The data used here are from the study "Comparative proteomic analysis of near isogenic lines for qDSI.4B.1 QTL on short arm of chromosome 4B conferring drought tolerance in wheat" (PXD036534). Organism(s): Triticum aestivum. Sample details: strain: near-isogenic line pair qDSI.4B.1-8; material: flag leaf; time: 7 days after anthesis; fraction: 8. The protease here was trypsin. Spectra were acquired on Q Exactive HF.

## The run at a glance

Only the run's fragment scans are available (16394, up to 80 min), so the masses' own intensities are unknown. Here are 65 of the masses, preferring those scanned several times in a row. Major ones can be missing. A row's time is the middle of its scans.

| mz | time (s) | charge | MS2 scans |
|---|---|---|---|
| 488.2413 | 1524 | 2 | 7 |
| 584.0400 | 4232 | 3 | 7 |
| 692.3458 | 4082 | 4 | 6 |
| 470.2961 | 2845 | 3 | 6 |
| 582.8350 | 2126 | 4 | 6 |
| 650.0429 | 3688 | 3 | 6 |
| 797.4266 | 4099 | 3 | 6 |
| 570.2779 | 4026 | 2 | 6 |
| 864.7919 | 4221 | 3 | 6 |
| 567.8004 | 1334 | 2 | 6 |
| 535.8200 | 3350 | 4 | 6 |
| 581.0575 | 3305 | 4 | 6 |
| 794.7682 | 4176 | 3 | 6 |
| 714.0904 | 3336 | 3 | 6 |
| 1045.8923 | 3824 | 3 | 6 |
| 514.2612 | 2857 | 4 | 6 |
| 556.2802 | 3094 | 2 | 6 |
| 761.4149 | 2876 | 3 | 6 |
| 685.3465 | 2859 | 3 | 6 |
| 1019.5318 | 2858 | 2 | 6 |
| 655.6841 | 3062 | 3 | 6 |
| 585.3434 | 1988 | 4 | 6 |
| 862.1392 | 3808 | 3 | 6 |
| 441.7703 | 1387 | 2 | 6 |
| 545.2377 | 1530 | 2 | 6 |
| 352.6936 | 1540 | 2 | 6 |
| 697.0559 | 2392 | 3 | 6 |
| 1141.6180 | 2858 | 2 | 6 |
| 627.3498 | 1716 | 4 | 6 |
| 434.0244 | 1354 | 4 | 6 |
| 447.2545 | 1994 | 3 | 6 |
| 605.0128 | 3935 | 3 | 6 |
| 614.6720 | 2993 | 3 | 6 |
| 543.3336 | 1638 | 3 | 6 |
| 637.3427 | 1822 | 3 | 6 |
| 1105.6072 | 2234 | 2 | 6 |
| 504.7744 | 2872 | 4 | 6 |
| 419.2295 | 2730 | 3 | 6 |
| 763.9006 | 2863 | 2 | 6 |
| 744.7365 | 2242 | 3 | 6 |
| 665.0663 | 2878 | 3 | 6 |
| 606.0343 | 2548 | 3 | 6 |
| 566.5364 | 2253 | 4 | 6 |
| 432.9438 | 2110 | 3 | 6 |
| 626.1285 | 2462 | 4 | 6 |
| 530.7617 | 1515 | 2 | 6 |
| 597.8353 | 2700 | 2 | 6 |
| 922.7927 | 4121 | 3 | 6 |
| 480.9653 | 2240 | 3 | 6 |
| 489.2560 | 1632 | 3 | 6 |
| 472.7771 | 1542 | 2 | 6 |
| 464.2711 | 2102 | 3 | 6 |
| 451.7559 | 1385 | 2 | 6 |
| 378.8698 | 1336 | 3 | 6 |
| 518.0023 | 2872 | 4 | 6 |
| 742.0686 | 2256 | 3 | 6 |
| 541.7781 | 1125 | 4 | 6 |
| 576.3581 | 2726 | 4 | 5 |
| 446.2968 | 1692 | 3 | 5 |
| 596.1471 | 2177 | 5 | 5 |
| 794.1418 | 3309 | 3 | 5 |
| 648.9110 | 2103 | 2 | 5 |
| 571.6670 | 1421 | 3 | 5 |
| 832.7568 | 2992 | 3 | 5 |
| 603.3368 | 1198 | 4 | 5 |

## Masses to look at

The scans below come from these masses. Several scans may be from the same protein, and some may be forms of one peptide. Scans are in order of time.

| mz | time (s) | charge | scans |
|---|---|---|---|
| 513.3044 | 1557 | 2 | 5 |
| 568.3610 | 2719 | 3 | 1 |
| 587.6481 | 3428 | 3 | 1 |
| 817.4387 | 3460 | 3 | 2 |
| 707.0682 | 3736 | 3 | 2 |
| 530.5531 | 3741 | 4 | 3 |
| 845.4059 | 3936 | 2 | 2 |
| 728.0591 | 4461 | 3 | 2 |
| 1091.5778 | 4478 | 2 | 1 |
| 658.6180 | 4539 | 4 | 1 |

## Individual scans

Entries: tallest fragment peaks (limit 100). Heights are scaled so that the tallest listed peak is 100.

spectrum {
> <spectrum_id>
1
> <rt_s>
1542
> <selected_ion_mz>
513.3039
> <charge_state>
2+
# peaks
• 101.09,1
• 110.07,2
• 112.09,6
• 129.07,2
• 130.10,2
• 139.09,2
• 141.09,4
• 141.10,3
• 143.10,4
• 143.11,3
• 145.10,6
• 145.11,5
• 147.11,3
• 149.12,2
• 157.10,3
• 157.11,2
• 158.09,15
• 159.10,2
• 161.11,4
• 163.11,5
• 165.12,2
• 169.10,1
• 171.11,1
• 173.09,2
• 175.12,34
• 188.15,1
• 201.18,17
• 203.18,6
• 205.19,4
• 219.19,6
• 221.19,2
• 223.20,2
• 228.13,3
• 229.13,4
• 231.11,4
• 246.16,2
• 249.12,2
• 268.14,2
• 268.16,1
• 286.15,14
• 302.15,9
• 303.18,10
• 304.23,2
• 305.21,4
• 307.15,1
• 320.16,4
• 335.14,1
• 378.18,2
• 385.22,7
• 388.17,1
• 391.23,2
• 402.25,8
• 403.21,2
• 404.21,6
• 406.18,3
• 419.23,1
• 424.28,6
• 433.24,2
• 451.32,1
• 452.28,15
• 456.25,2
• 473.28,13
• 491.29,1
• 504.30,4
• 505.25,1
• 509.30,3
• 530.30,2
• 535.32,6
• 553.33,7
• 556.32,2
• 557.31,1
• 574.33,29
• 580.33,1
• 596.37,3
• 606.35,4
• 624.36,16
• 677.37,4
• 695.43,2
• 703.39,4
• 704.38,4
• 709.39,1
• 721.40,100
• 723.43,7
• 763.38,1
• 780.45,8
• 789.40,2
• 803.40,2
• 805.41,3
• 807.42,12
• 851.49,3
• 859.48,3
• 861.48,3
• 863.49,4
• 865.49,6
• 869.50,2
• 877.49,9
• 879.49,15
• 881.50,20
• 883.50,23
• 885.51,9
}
Fragment matches:
* 175.12 = y_1
* 246.16 = y_2
* 303.18 = y_3
* 402.25 = y_4
* 473.28 = y_5
* 574.33 = y_6
* 452.28 = b_1
* 553.33 = b_2
* 624.36 = b_3
* 723.43 = b_4
* 780.45 = b_5
* 851.49 = b_6
* 157.11 = y_1-H2O
* 158.09 = y_1-NH3
* 229.13 = y_2-NH3
* 286.15 = y_3-NH3
* 385.22 = y_4-NH3
* 456.25 = y_5-NH3
* 556.32 = y_6-H2O
* 557.31 = y_6-NH3
* 535.32 = b_2-H2O
* 606.35 = b_3-H2O
* 424.28 = a_1
* 596.37 = a_3
* 695.43 = a_4
* 504.30 = precursor-H2O++
* 228.13 = int AVG
* 112.09 = immonium R-NH3
* 305.21 = tag ion
Candidates:
  (+304.21)-FTAVGAR - 99%

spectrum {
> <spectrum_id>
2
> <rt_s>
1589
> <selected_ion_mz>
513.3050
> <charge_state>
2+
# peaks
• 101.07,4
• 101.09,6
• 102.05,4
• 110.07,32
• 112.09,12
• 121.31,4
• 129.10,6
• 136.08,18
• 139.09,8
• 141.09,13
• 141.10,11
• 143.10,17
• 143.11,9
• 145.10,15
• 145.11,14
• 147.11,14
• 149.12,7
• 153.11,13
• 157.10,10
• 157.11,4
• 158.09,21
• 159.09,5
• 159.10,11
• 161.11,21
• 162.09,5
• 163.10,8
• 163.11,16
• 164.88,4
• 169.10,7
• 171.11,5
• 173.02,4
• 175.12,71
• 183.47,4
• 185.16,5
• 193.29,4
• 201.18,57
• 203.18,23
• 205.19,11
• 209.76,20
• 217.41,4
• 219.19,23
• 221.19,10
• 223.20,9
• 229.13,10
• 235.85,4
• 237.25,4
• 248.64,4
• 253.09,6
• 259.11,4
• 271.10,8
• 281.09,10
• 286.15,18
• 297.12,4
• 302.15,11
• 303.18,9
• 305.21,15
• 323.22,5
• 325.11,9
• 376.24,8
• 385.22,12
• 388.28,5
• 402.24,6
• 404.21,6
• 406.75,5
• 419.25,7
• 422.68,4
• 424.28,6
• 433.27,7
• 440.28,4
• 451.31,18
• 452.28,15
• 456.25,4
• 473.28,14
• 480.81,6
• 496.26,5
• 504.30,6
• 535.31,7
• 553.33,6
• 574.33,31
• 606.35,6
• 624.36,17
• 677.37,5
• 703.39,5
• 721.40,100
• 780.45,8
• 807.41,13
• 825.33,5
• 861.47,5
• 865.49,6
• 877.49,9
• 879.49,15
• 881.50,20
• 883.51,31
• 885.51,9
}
Same precursor as scan 1. The peaks in common include that scan's b_2, b_3, b_5, y_1, y_3, y_4, y_5 and y_6.
Fragment matches:
* 175.12 = y_1
* 303.18 = y_3
* 402.24 = y_4
* 473.28 = y_5
* 574.33 = y_6
* 452.28 = b_1
* 553.33 = b_2
* 624.36 = b_3
* 780.45 = b_5
* 157.11 = y_1-H2O
* 158.09 = y_1-NH3
* 229.13 = y_2-NH3
* 286.15 = y_3-NH3
* 385.22 = y_4-NH3
* 456.25 = y_5-NH3
* 535.31 = b_2-H2O
* 606.35 = b_3-H2O
* 424.28 = a_1
* 504.30 = precursor-H2O++
* 112.09 = immonium R-NH3
* 305.21 = tag ion
Candidates:
  (+304.21)-FTAVGAR - 99%

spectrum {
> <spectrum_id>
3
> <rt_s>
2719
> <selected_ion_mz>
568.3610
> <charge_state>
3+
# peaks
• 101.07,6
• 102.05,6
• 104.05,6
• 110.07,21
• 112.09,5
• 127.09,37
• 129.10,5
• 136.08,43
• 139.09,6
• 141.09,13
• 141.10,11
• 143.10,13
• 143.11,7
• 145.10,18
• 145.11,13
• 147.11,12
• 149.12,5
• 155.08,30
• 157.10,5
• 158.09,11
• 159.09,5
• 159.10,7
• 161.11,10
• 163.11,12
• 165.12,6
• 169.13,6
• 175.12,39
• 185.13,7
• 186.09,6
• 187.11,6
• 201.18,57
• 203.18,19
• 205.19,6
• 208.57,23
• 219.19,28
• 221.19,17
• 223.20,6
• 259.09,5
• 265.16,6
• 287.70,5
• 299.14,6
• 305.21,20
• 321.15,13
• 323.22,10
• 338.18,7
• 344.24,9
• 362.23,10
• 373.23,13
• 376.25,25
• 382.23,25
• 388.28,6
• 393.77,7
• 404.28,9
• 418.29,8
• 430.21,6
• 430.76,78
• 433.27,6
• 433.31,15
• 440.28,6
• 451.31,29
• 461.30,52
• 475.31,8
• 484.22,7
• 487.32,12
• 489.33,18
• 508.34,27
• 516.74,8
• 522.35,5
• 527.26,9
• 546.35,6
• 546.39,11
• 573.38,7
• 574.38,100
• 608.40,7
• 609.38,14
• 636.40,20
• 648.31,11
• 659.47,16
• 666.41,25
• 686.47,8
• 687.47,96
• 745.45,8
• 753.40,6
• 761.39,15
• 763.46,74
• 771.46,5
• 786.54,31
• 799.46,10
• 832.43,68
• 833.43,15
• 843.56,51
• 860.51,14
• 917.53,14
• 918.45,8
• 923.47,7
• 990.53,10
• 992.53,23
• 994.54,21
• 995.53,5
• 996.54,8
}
Fragment matches:
* 451.31 = y_1
* 508.34 = y_2
* 609.38 = y_3
* 666.41 = y_4
* 763.46 = y_5
* 382.23 = y_5++
* 860.51 = y_6
* 430.76 = y_6++
* 917.53 = y_7
* 362.23 = b_1
* 461.30 = b_2
* 574.38 = b_3
* 687.47 = b_4
* 786.54 = b_5
* 843.56 = b_6
* 745.45 = y_5-H2O
* 373.23 = y_5-H2O++
* 433.31 = a_2
* 546.39 = a_3
* 659.47 = a_4
* 305.21 = tag ion
Candidates:
  (+304.21)-GVLLVGPPGTGK(+304.21) - 99%

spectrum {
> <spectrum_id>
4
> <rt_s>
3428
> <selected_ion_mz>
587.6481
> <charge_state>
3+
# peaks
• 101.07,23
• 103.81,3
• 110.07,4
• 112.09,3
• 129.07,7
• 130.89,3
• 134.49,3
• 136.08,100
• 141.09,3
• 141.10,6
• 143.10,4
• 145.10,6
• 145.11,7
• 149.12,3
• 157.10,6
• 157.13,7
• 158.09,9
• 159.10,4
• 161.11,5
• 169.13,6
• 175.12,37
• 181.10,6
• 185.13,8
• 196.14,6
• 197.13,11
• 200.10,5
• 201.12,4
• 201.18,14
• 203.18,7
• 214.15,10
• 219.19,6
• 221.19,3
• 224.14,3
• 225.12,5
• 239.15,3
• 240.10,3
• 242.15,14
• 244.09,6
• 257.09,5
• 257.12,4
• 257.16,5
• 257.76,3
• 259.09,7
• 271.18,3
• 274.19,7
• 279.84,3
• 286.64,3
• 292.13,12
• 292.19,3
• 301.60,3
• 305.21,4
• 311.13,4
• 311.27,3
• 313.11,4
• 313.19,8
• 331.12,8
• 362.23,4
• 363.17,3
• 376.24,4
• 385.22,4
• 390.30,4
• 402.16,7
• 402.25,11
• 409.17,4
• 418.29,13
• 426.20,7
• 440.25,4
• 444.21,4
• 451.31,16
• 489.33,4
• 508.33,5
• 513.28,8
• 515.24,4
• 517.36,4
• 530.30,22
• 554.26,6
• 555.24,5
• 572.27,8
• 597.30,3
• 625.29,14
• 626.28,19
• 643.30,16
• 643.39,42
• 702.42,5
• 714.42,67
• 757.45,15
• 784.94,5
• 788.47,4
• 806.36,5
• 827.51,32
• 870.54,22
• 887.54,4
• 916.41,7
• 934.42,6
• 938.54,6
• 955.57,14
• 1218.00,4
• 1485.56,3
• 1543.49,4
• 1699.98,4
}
Fragment matches:
* 175.12 = y_1
* 274.19 = y_2
* 402.25 = y_3
* 530.30 = y_4
* 643.39 = y_5
* 714.42 = y_6
* 827.51 = y_7
* 955.57 = y_8
* 242.15 = b_2
* 444.21 = b_4
* 572.27 = b_5
* 643.30 = b_6
* 806.36 = b_7
* 934.42 = b_8
* 158.09 = y_1-NH3
* 257.16 = y_2-NH3
* 385.22 = y_3-NH3
* 513.28 = y_4-NH3
* 938.54 = y_8-NH3
* 224.14 = b_2-H2O
* 225.12 = b_2-NH3
* 426.20 = b_4-H2O
* 554.26 = b_5-H2O
* 555.24 = b_5-NH3
* 625.29 = b_6-H2O
* 626.28 = b_6-NH3
* 916.41 = b_8-H2O
* 101.07 = a_1
* 214.15 = a_2
* 157.13 = int IA-CO
* 185.13 = int IA
* 200.10 = int QA
* 201.12 = int LS
* 244.09 = int DQ
* 257.12 = int QQ
* 292.13 = int YQ
* 313.11 = int SDQ-H2O
* 313.19 = int QIA
* 331.12 = int SDQ
* 363.17 = int QAY
* 402.16 = int SDQA
* 112.09 = immonium R-NH3
* 136.08 = immonium Y
Candidates:
  QLSDQAYQIALQQVR - 99%

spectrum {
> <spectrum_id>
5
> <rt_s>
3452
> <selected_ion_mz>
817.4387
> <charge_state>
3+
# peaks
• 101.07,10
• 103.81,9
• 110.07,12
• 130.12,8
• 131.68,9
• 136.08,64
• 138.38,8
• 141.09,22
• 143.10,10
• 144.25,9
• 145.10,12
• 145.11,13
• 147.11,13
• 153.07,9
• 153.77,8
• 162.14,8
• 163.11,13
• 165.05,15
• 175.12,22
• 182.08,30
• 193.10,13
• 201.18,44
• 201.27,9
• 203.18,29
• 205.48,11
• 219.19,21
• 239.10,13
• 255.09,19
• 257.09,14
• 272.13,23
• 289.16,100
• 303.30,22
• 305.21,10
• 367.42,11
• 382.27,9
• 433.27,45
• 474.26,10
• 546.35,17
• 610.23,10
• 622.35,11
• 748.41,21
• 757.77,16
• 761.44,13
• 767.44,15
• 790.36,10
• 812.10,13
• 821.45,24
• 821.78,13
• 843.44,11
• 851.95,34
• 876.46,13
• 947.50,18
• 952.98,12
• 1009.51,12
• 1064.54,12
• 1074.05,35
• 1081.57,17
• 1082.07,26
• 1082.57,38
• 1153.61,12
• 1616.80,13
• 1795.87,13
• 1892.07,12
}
Fragment matches:
* 175.12 = y_1
* 289.16 = y_2
* 851.95 = y_14++
* 952.98 = y_16++
* 1009.51 = y_17++
* 433.27 = b_1
* 546.35 = b_2
* 748.41 = b_4
* 876.46 = b_5
* 947.50 = b_6
* 1081.57 = b_16++
* 272.13 = y_2-NH3
* 1082.57 = y_9-NH3
* 843.44 = y_14-NH3++
* 101.07 = immonium Q
* 136.08 = immonium Y
* 305.21 = tag ion
* 1082.07 = b_16++ isotope
Candidates:
  (+304.21)-QLSDQAYQIALQQVRDNR - 90%

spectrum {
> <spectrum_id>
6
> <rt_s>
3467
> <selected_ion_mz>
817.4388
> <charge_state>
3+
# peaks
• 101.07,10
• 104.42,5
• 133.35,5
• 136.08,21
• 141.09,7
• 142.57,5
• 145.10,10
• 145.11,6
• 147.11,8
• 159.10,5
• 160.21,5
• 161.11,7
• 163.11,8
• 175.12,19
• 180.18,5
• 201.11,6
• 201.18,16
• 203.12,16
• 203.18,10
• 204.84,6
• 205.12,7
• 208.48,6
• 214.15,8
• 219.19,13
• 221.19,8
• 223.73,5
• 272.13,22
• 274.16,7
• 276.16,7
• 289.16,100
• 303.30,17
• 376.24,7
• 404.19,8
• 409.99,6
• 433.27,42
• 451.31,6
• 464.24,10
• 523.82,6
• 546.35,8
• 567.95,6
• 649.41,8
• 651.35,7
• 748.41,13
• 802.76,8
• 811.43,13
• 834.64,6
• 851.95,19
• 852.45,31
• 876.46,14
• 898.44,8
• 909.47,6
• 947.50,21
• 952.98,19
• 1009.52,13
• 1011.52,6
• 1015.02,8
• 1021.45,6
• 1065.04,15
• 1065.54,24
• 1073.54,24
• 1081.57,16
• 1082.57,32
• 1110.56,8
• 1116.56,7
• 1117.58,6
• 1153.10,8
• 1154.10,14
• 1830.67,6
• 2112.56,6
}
The same precursor as scan 5 and at about the same time. Shared peaks include scan 5's b_5, b_6, b_16++, y_1, y_2, y_14++, y_16++ and y_17++.
Fragment matches:
* 175.12 = y_1
* 289.16 = y_2
* 404.19 = y_3
* 851.95 = y_14++
* 909.47 = y_15++
* 952.98 = y_16++
* 1009.52 = y_17++
* 433.27 = b_1
* 546.35 = b_2
* 748.41 = b_4
* 876.46 = b_5
* 947.50 = b_6
* 1110.56 = b_7
* 1081.57 = b_16++
* 272.13 = y_2-NH3
* 898.44 = y_7-NH3
* 1011.52 = y_8-NH3
* 1082.57 = y_9-NH3
* 811.43 = precursor-H2O+++
* 101.07 = immonium Q
* 136.08 = immonium Y
* 852.45 = y_14++ isotope
Candidates:
  (+304.21)-QLSDQAYQIALQQVRDNR - 99%

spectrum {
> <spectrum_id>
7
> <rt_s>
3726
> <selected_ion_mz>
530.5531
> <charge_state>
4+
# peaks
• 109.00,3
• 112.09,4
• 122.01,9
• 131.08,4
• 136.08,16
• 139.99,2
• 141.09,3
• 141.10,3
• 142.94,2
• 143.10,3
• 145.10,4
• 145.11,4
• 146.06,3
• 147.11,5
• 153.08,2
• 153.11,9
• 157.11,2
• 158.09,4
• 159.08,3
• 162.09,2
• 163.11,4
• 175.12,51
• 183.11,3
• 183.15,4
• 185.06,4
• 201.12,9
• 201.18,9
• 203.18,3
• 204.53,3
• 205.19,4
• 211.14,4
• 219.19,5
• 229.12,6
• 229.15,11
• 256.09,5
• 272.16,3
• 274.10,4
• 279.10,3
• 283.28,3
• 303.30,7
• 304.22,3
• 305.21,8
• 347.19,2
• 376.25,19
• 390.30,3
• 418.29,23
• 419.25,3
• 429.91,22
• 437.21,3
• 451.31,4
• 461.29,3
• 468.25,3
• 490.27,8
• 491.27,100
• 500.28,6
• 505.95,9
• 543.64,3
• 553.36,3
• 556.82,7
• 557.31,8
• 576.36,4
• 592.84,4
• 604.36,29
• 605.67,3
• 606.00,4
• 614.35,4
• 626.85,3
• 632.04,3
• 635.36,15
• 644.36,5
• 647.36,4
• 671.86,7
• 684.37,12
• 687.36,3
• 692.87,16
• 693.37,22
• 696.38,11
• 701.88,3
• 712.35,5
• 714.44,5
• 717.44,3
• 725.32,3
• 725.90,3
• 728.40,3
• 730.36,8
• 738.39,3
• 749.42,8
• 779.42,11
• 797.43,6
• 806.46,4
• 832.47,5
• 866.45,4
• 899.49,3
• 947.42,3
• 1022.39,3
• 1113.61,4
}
Fragment matches:
* 175.12 = y_1
* 437.21 = y_3
* 644.36 = y_11++
* 429.91 = y_11+++
* 701.88 = y_12++
* 468.25 = y_12+++
* 505.95 = y_13+++
* 543.64 = y_14+++
* 376.25 = b_1
* 491.27 = b_2
* 604.36 = b_3
* 717.44 = b_4
* 832.47 = b_5
* 157.11 = y_1-H2O
* 158.09 = y_1-NH3
* 730.36 = y_6-NH3
* 500.28 = y_8-NH3++
* 556.82 = y_9-NH3++
* 635.36 = y_11-H2O++
* 692.87 = y_12-H2O++
* 693.37 = y_12-NH3++
* 749.42 = y_13-H2O++
* 806.46 = y_14-NH3++
* 576.36 = a_3
* 131.08 = int SA-CO
* 159.08 = int SA
* 201.12 = int DI-CO
* 229.12 = int DI
* 256.09 = int DSA-H2O
* 272.16 = int SAL
* 274.10 = int DSA
* 112.09 = immonium R-NH3
* 305.21 = tag ion
Candidates:
  (+304.21)-ADILDSALLRPGRFDR - 90%

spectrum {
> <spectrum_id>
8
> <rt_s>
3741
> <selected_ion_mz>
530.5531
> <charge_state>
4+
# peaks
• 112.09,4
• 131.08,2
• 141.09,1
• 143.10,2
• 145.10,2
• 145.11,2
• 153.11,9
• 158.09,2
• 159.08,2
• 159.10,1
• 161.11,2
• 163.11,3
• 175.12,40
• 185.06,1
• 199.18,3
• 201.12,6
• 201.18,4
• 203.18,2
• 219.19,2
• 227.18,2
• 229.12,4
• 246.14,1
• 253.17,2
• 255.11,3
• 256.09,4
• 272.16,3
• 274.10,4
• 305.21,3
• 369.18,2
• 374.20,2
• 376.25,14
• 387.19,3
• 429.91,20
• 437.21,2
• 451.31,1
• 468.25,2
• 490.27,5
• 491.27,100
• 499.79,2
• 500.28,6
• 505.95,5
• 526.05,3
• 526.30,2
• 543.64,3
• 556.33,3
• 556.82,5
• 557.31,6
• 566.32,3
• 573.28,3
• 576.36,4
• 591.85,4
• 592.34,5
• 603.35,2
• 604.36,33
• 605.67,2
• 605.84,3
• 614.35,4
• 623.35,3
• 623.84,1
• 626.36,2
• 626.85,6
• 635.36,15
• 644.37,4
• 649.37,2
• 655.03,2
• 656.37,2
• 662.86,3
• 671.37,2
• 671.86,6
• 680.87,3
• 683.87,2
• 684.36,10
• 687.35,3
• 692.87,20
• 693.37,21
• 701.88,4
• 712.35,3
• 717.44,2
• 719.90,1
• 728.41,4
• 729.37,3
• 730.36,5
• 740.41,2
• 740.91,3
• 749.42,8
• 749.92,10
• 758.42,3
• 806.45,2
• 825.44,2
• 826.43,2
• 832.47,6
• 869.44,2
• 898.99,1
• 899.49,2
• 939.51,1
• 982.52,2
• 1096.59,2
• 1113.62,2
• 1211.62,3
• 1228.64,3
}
The same precursor as scan 7 and at about the same time. The peaks in common include scan 7's y_1, y_3, y_11++, y_11+++, y_12++, y_12+++, y_13+++ and y_14+++.
Fragment matches:
* 175.12 = y_1
* 437.21 = y_3
* 374.20 = y_6++
* 644.37 = y_11++
* 429.91 = y_11+++
* 701.88 = y_12++
* 468.25 = y_12+++
* 758.42 = y_13++
* 505.95 = y_13+++
* 543.64 = y_14+++
* 376.25 = b_1
* 491.27 = b_2
* 604.36 = b_3
* 717.44 = b_4
* 832.47 = b_5
* 158.09 = y_1-NH3
* 729.37 = y_6-H2O
* 730.36 = y_6-NH3
* 499.79 = y_8-H2O++
* 500.28 = y_8-NH3++
* 556.33 = y_9-H2O++
* 556.82 = y_9-NH3++
* 591.85 = y_10-H2O++
* 592.34 = y_10-NH3++
* 635.36 = y_11-H2O++
* 692.87 = y_12-H2O++
* 693.37 = y_12-NH3++
* 749.42 = y_13-H2O++
* 749.92 = y_13-NH3++
* 806.45 = y_14-NH3++
* 576.36 = a_3
* 526.05 = precursor-H2O++++
* 526.30 = precursor-NH3++++
* 131.08 = int SA-CO
* 159.08 = int SA
* 199.18 = int IL-CO
* 201.12 = int DI-CO
* 227.18 = int IL
* 229.12 = int DI
* 256.09 = int DSA-H2O
* 272.16 = int SAL
* 274.10 = int DSA
* 387.19 = int LDSA
* 573.28 = int PGRFD
* 112.09 = immonium R-NH3
* 305.21 = tag ion
Candidates:
  (+304.21)-ADILDSALLRPGRFDR - 99%

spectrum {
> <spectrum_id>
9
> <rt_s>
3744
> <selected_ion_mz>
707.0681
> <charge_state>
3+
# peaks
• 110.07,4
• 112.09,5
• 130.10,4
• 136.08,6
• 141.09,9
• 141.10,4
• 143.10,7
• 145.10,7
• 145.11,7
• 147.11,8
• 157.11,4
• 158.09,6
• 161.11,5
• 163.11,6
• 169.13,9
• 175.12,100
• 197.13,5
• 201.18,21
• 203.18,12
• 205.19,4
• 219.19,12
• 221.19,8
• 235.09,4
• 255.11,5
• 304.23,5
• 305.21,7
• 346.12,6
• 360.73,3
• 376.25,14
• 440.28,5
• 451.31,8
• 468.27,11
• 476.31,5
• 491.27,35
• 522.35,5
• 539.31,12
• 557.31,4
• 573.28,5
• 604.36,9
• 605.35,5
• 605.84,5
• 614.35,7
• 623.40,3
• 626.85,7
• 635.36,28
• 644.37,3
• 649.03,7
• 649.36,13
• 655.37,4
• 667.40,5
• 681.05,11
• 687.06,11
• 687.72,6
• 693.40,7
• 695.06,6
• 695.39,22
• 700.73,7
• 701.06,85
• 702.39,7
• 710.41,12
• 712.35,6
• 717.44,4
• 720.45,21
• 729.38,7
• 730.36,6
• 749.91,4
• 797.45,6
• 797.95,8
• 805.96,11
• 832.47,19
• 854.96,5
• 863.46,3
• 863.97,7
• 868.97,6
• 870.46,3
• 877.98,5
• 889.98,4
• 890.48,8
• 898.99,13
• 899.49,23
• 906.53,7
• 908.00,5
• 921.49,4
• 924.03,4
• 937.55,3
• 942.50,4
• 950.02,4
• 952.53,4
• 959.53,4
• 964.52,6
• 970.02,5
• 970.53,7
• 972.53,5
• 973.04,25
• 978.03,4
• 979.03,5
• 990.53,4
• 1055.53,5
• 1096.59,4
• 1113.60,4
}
Same neutral mass as scan 7, in a different charge state and at about the same time. The peaks in common include scan 7's b_1, b_2, b_3, b_4, b_5, y_1 and y_11++.
Fragment matches:
* 175.12 = y_1
* 644.37 = y_11++
* 376.25 = b_1
* 491.27 = b_2
* 604.36 = b_3
* 717.44 = b_4
* 832.47 = b_5
* 990.53 = b_7
* 973.04 = b_15++
* 157.11 = y_1-H2O
* 158.09 = y_1-NH3
* 729.38 = y_6-H2O
* 730.36 = y_6-NH3
* 635.36 = y_11-H2O++
* 805.96 = y_14-H2O++
* 863.46 = y_15-H2O++
* 972.53 = b_7-H2O
* 964.52 = b_15-NH3++
* 701.06 = precursor-H2O+++
* 573.28 = int PGRFD
* 112.09 = immonium R-NH3
* 305.21 = tag ion
Candidates:
  (+304.21)-ADILDSALLRPGRFDR - 90%

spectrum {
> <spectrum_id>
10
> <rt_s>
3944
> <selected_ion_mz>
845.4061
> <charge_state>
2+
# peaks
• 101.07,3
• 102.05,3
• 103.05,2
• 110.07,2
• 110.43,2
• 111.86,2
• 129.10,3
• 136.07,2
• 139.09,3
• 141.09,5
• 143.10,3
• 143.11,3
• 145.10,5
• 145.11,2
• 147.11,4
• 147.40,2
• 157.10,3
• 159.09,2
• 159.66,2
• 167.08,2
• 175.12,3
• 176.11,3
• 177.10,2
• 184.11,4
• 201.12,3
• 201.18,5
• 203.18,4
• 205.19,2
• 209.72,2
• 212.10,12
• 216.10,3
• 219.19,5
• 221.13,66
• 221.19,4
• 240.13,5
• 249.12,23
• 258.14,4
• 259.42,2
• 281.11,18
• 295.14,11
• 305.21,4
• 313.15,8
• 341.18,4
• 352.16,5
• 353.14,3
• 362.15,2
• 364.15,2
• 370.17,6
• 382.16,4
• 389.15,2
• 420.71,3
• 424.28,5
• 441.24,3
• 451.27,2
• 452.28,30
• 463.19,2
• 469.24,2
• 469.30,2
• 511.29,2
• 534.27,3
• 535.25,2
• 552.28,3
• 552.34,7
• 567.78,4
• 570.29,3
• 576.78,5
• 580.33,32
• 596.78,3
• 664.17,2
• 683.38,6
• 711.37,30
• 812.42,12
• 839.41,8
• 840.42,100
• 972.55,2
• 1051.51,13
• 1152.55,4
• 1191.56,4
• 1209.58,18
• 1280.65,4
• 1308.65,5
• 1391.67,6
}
Fragment matches:
* 281.11 = y_2
* 382.16 = y_3
* 452.28 = b_1
* 580.33 = b_2
* 711.37 = b_3
* 840.42 = b_4
* 1051.51 = b_6
* 1152.55 = b_7
* 1209.58 = b_8
* 1308.65 = b_9
* 364.15 = y_3-H2O
* 1191.56 = b_8-H2O
* 1391.67 = b_10-H2O
* 424.28 = a_1
* 552.34 = a_2
* 683.38 = a_3
* 812.42 = a_4
* 1280.65 = a_9
* 129.10 = int GV-CO
* 157.10 = int GV
* 184.11 = int PN-CO
* 201.12 = int VT
* 212.10 = int PN
* 216.10 = int NT
* 221.13 = int TF-CO
* 240.13 = int TGV-H2O
* 249.12 = int TF
* 258.14 = int TGV
* 295.14 = int PNT-H2O
* 313.15 = int PNT
* 370.17 = int PNTG
* 389.15 = int QME
* 469.24 = int PNTGV
* 570.29 = int PNTGVT
* 101.07 = immonium Q
* 102.05 = immonium E
Candidates:
  (+304.21)-FQMEPNTGVTFD - 99%

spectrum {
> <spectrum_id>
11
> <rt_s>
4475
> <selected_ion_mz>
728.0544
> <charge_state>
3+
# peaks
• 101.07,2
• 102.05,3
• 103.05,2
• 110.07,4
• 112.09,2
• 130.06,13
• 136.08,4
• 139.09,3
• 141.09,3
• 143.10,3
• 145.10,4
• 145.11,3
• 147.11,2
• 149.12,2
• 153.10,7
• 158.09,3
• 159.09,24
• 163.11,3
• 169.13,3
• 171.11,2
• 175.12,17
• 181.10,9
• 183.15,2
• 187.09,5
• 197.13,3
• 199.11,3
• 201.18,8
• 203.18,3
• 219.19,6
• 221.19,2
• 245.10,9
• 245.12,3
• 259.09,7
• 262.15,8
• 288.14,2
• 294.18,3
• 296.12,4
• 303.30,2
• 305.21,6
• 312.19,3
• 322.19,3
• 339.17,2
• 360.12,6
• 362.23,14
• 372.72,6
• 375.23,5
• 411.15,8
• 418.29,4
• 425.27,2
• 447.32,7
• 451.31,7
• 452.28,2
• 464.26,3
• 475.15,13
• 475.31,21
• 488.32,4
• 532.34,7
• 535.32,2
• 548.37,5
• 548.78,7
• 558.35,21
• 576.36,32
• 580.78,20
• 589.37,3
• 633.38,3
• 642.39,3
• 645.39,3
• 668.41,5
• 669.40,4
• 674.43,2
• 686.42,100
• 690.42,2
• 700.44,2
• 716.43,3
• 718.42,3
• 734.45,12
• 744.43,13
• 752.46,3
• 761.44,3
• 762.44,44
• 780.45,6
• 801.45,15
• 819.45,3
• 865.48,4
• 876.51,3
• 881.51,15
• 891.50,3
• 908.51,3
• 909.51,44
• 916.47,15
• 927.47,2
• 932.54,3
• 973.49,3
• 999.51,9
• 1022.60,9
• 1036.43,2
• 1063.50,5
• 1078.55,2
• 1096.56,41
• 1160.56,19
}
Fragment matches:
* 175.12 = y_1
* 262.15 = y_2
* 375.23 = y_3
* 488.32 = y_4
* 589.37 = y_5
* 686.42 = y_6
* 801.45 = y_7
* 916.47 = y_8
* 1063.50 = y_9
* 1160.56 = y_10
* 580.78 = y_10++
* 362.23 = b_1
* 475.31 = b_2
* 576.36 = b_3
* 762.44 = b_4
* 909.51 = b_5
* 1022.60 = b_6
* 158.09 = y_1-NH3
* 245.12 = y_2-NH3
* 668.41 = y_6-H2O
* 669.40 = y_6-NH3
* 999.51 = y_9-CH4SO
* 1096.56 = y_10-CH4SO
* 548.78 = y_10-CH4SO++
* 558.35 = b_3-H2O
* 744.43 = b_4-H2O
* 891.50 = b_5-H2O
* 447.32 = a_2
* 548.37 = a_3
* 734.45 = a_4
* 881.51 = a_5
* 171.11 = int PT-CO
* 181.10 = int PT-H2O
* 199.11 = int PT
* 245.10 = int PM(+15.99)
* 288.14 = int TW
* 294.18 = int PTL-H2O
* 312.19 = int PTL
* 360.12 = int PM(+15.99)D
* 425.27 = int PTLI
* 475.15 = int PM(+15.99)DD
* 112.09 = immonium R-NH3
* 159.09 = immonium W
* 305.21 = tag ion
Candidates:
  (+304.21)-GLTWFIPM(+15.99)DDPTLISR - 99%

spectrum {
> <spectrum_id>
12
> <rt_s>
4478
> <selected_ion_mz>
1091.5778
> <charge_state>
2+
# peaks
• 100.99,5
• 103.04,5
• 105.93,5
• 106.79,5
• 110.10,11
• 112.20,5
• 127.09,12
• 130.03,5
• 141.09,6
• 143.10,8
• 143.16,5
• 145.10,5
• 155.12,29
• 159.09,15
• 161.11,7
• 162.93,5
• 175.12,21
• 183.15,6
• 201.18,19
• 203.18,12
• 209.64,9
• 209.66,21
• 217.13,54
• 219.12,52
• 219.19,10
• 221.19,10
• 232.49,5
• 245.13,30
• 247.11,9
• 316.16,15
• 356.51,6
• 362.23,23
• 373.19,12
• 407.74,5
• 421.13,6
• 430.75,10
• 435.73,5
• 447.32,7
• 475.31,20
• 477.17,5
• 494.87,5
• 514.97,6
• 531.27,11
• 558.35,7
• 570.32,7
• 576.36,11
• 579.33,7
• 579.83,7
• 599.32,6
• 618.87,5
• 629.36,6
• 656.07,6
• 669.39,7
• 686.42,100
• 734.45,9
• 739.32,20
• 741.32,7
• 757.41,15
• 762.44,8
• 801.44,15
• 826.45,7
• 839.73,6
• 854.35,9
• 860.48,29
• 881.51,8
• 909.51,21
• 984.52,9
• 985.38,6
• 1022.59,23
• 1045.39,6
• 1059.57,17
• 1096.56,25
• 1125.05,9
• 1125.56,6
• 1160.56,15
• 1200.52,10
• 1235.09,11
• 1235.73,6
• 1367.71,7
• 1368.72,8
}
Same neutral mass as scan 11, at another charge and at about the same time. Recurring here: scan 11's b_3, b_4, b_5, b_6, y_1, y_6, y_7 and y_10.
Fragment matches:
* 175.12 = y_1
* 686.42 = y_6
* 801.44 = y_7
* 1160.56 = y_10
* 362.23 = b_1
* 475.31 = b_2
* 576.36 = b_3
* 762.44 = b_4
* 909.51 = b_5
* 1022.59 = b_6
* 669.39 = y_6-NH3
* 1096.56 = y_10-CH4SO
* 558.35 = b_3-H2O
* 447.32 = a_2
* 734.45 = a_4
* 881.51 = a_5
* 1059.57 = precursor-CH4SO++
* 159.09 = immonium W
Candidates:
  (+304.21)-GLTWFIPM(+15.99)DDPTLISR - 99%

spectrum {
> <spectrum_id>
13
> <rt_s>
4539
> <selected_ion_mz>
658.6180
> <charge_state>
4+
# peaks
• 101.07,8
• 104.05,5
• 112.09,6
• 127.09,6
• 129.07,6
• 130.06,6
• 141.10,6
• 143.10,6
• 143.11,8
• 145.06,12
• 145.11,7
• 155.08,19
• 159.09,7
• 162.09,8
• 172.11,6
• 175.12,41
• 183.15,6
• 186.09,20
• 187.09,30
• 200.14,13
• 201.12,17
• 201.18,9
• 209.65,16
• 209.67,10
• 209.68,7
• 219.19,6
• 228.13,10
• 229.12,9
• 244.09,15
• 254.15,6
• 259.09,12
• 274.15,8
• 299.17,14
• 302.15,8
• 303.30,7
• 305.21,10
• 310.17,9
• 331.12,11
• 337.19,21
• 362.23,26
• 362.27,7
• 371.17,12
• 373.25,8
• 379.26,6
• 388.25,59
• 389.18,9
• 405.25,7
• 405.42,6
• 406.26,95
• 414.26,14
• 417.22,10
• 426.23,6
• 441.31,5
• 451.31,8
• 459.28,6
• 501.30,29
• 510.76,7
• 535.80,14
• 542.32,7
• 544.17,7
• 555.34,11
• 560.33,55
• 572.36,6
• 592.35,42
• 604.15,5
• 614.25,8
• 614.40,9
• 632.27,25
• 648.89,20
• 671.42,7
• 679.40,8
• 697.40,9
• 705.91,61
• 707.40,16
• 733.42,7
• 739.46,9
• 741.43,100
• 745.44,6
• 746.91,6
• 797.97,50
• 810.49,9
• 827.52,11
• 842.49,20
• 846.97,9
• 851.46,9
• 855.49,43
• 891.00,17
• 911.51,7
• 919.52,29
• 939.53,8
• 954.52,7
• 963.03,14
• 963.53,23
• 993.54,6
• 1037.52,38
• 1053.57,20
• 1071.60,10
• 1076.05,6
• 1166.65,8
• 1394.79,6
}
Fragment matches:
* 175.12 = y_1
* 459.28 = y_4
* 572.36 = y_5
* 827.52 = y_8
* 414.26 = y_8++
* 535.80 = y_10++
* 592.35 = y_11++
* 648.89 = y_12++
* 705.91 = y_13++
* 741.43 = y_14++
* 797.97 = y_15++
* 855.49 = y_16++
* 891.00 = y_17++
* 919.52 = y_18++
* 963.03 = y_19++
* 406.26 = b_1
* 560.33 = b_3
* 707.40 = b_4
* 851.46 = b_6
* 1037.52 = b_8
* 555.34 = y_5-NH3
* 739.46 = y_7-NH3
* 810.49 = y_8-NH3
* 939.53 = y_9-NH3
* 1053.57 = y_10-NH3
* 1166.65 = y_11-NH3
* 697.40 = y_13-NH3++
* 846.97 = y_16-NH3++
* 954.52 = y_19-NH3++
* 542.32 = b_3-H2O
* 679.40 = a_4
* 101.07 = int GA-CO
* 127.09 = int PG-CO
* 129.07 = int GA
* 145.06 = int SG
* 155.08 = int PG
* 186.09 = int AN
* 200.14 = int NL-CO
* 201.12 = int DL-CO
* 228.13 = int NL
* 229.12 = int DL
* 244.09 = int NE
* 299.17 = int LAN
* 302.15 = int PGF
* 331.12 = int SGAD
* 389.18 = int PGFS
* 112.09 = immonium R-NH3
* 963.53 = y_19++ isotope
Candidates:
  (+304.21)-TPGFSGADLANLLNEAAILAGRR - 99%

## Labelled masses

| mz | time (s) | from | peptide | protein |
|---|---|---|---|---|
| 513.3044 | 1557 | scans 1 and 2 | (+304.21)-FTAVGAR | ATP-dependent zinc metalloprotease (A0A3B6TR29) |
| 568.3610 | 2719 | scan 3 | (+304.21)-GVLLVGPPGTGK(+304.21) | ATP-dependent zinc metalloprotease (A0A3B6TR29) |
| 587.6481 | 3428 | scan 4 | QLSDQAYQIALQQVR | ATP-dependent zinc metalloprotease (A0A3B6TR29) |
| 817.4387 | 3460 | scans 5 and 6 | (+304.21)-QLSDQAYQIALQQVRDNR | ATP-dependent zinc metalloprotease (A0A3B6TR29) |
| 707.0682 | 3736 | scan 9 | (+304.21)-ADILDSALLRPGRFDR | ATP-dependent zinc metalloprotease (A0A3B6TR29) |
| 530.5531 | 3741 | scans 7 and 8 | (+304.21)-ADILDSALLRPGRFDR | ATP-dependent zinc metalloprotease (A0A3B6TR29) |
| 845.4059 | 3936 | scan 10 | (+304.21)-FQMEPNTGVTFD | ATP-dependent zinc metalloprotease (A0A3B6TR29) |
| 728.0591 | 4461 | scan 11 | (+304.21)-GLTWFIPM(+15.99)DDPTLISR | ATP-dependent zinc metalloprotease (A0A3B6TR29) |
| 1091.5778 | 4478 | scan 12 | (+304.21)-GLTWFIPM(+15.99)DDPTLISR | ATP-dependent zinc metalloprotease (A0A3B6TR29) |
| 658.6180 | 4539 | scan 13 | (+304.21)-TPGFSGADLANLLNEAAILAGRR | ATP-dependent zinc metalloprotease (A0A3B6TR29) |

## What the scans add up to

- Scans 1, 2, 3, 4, 5, 6, 7, 8, 9, 10, 11, 12 and 13: 8 peptides of ATP-dependent zinc metalloprotease (LOC123164751, A0A3B6TR29). These scans cover residues 201-212, 237-243, 247-258, 360-375, 413-435, 503-518 and 609-626 of its 673 residues.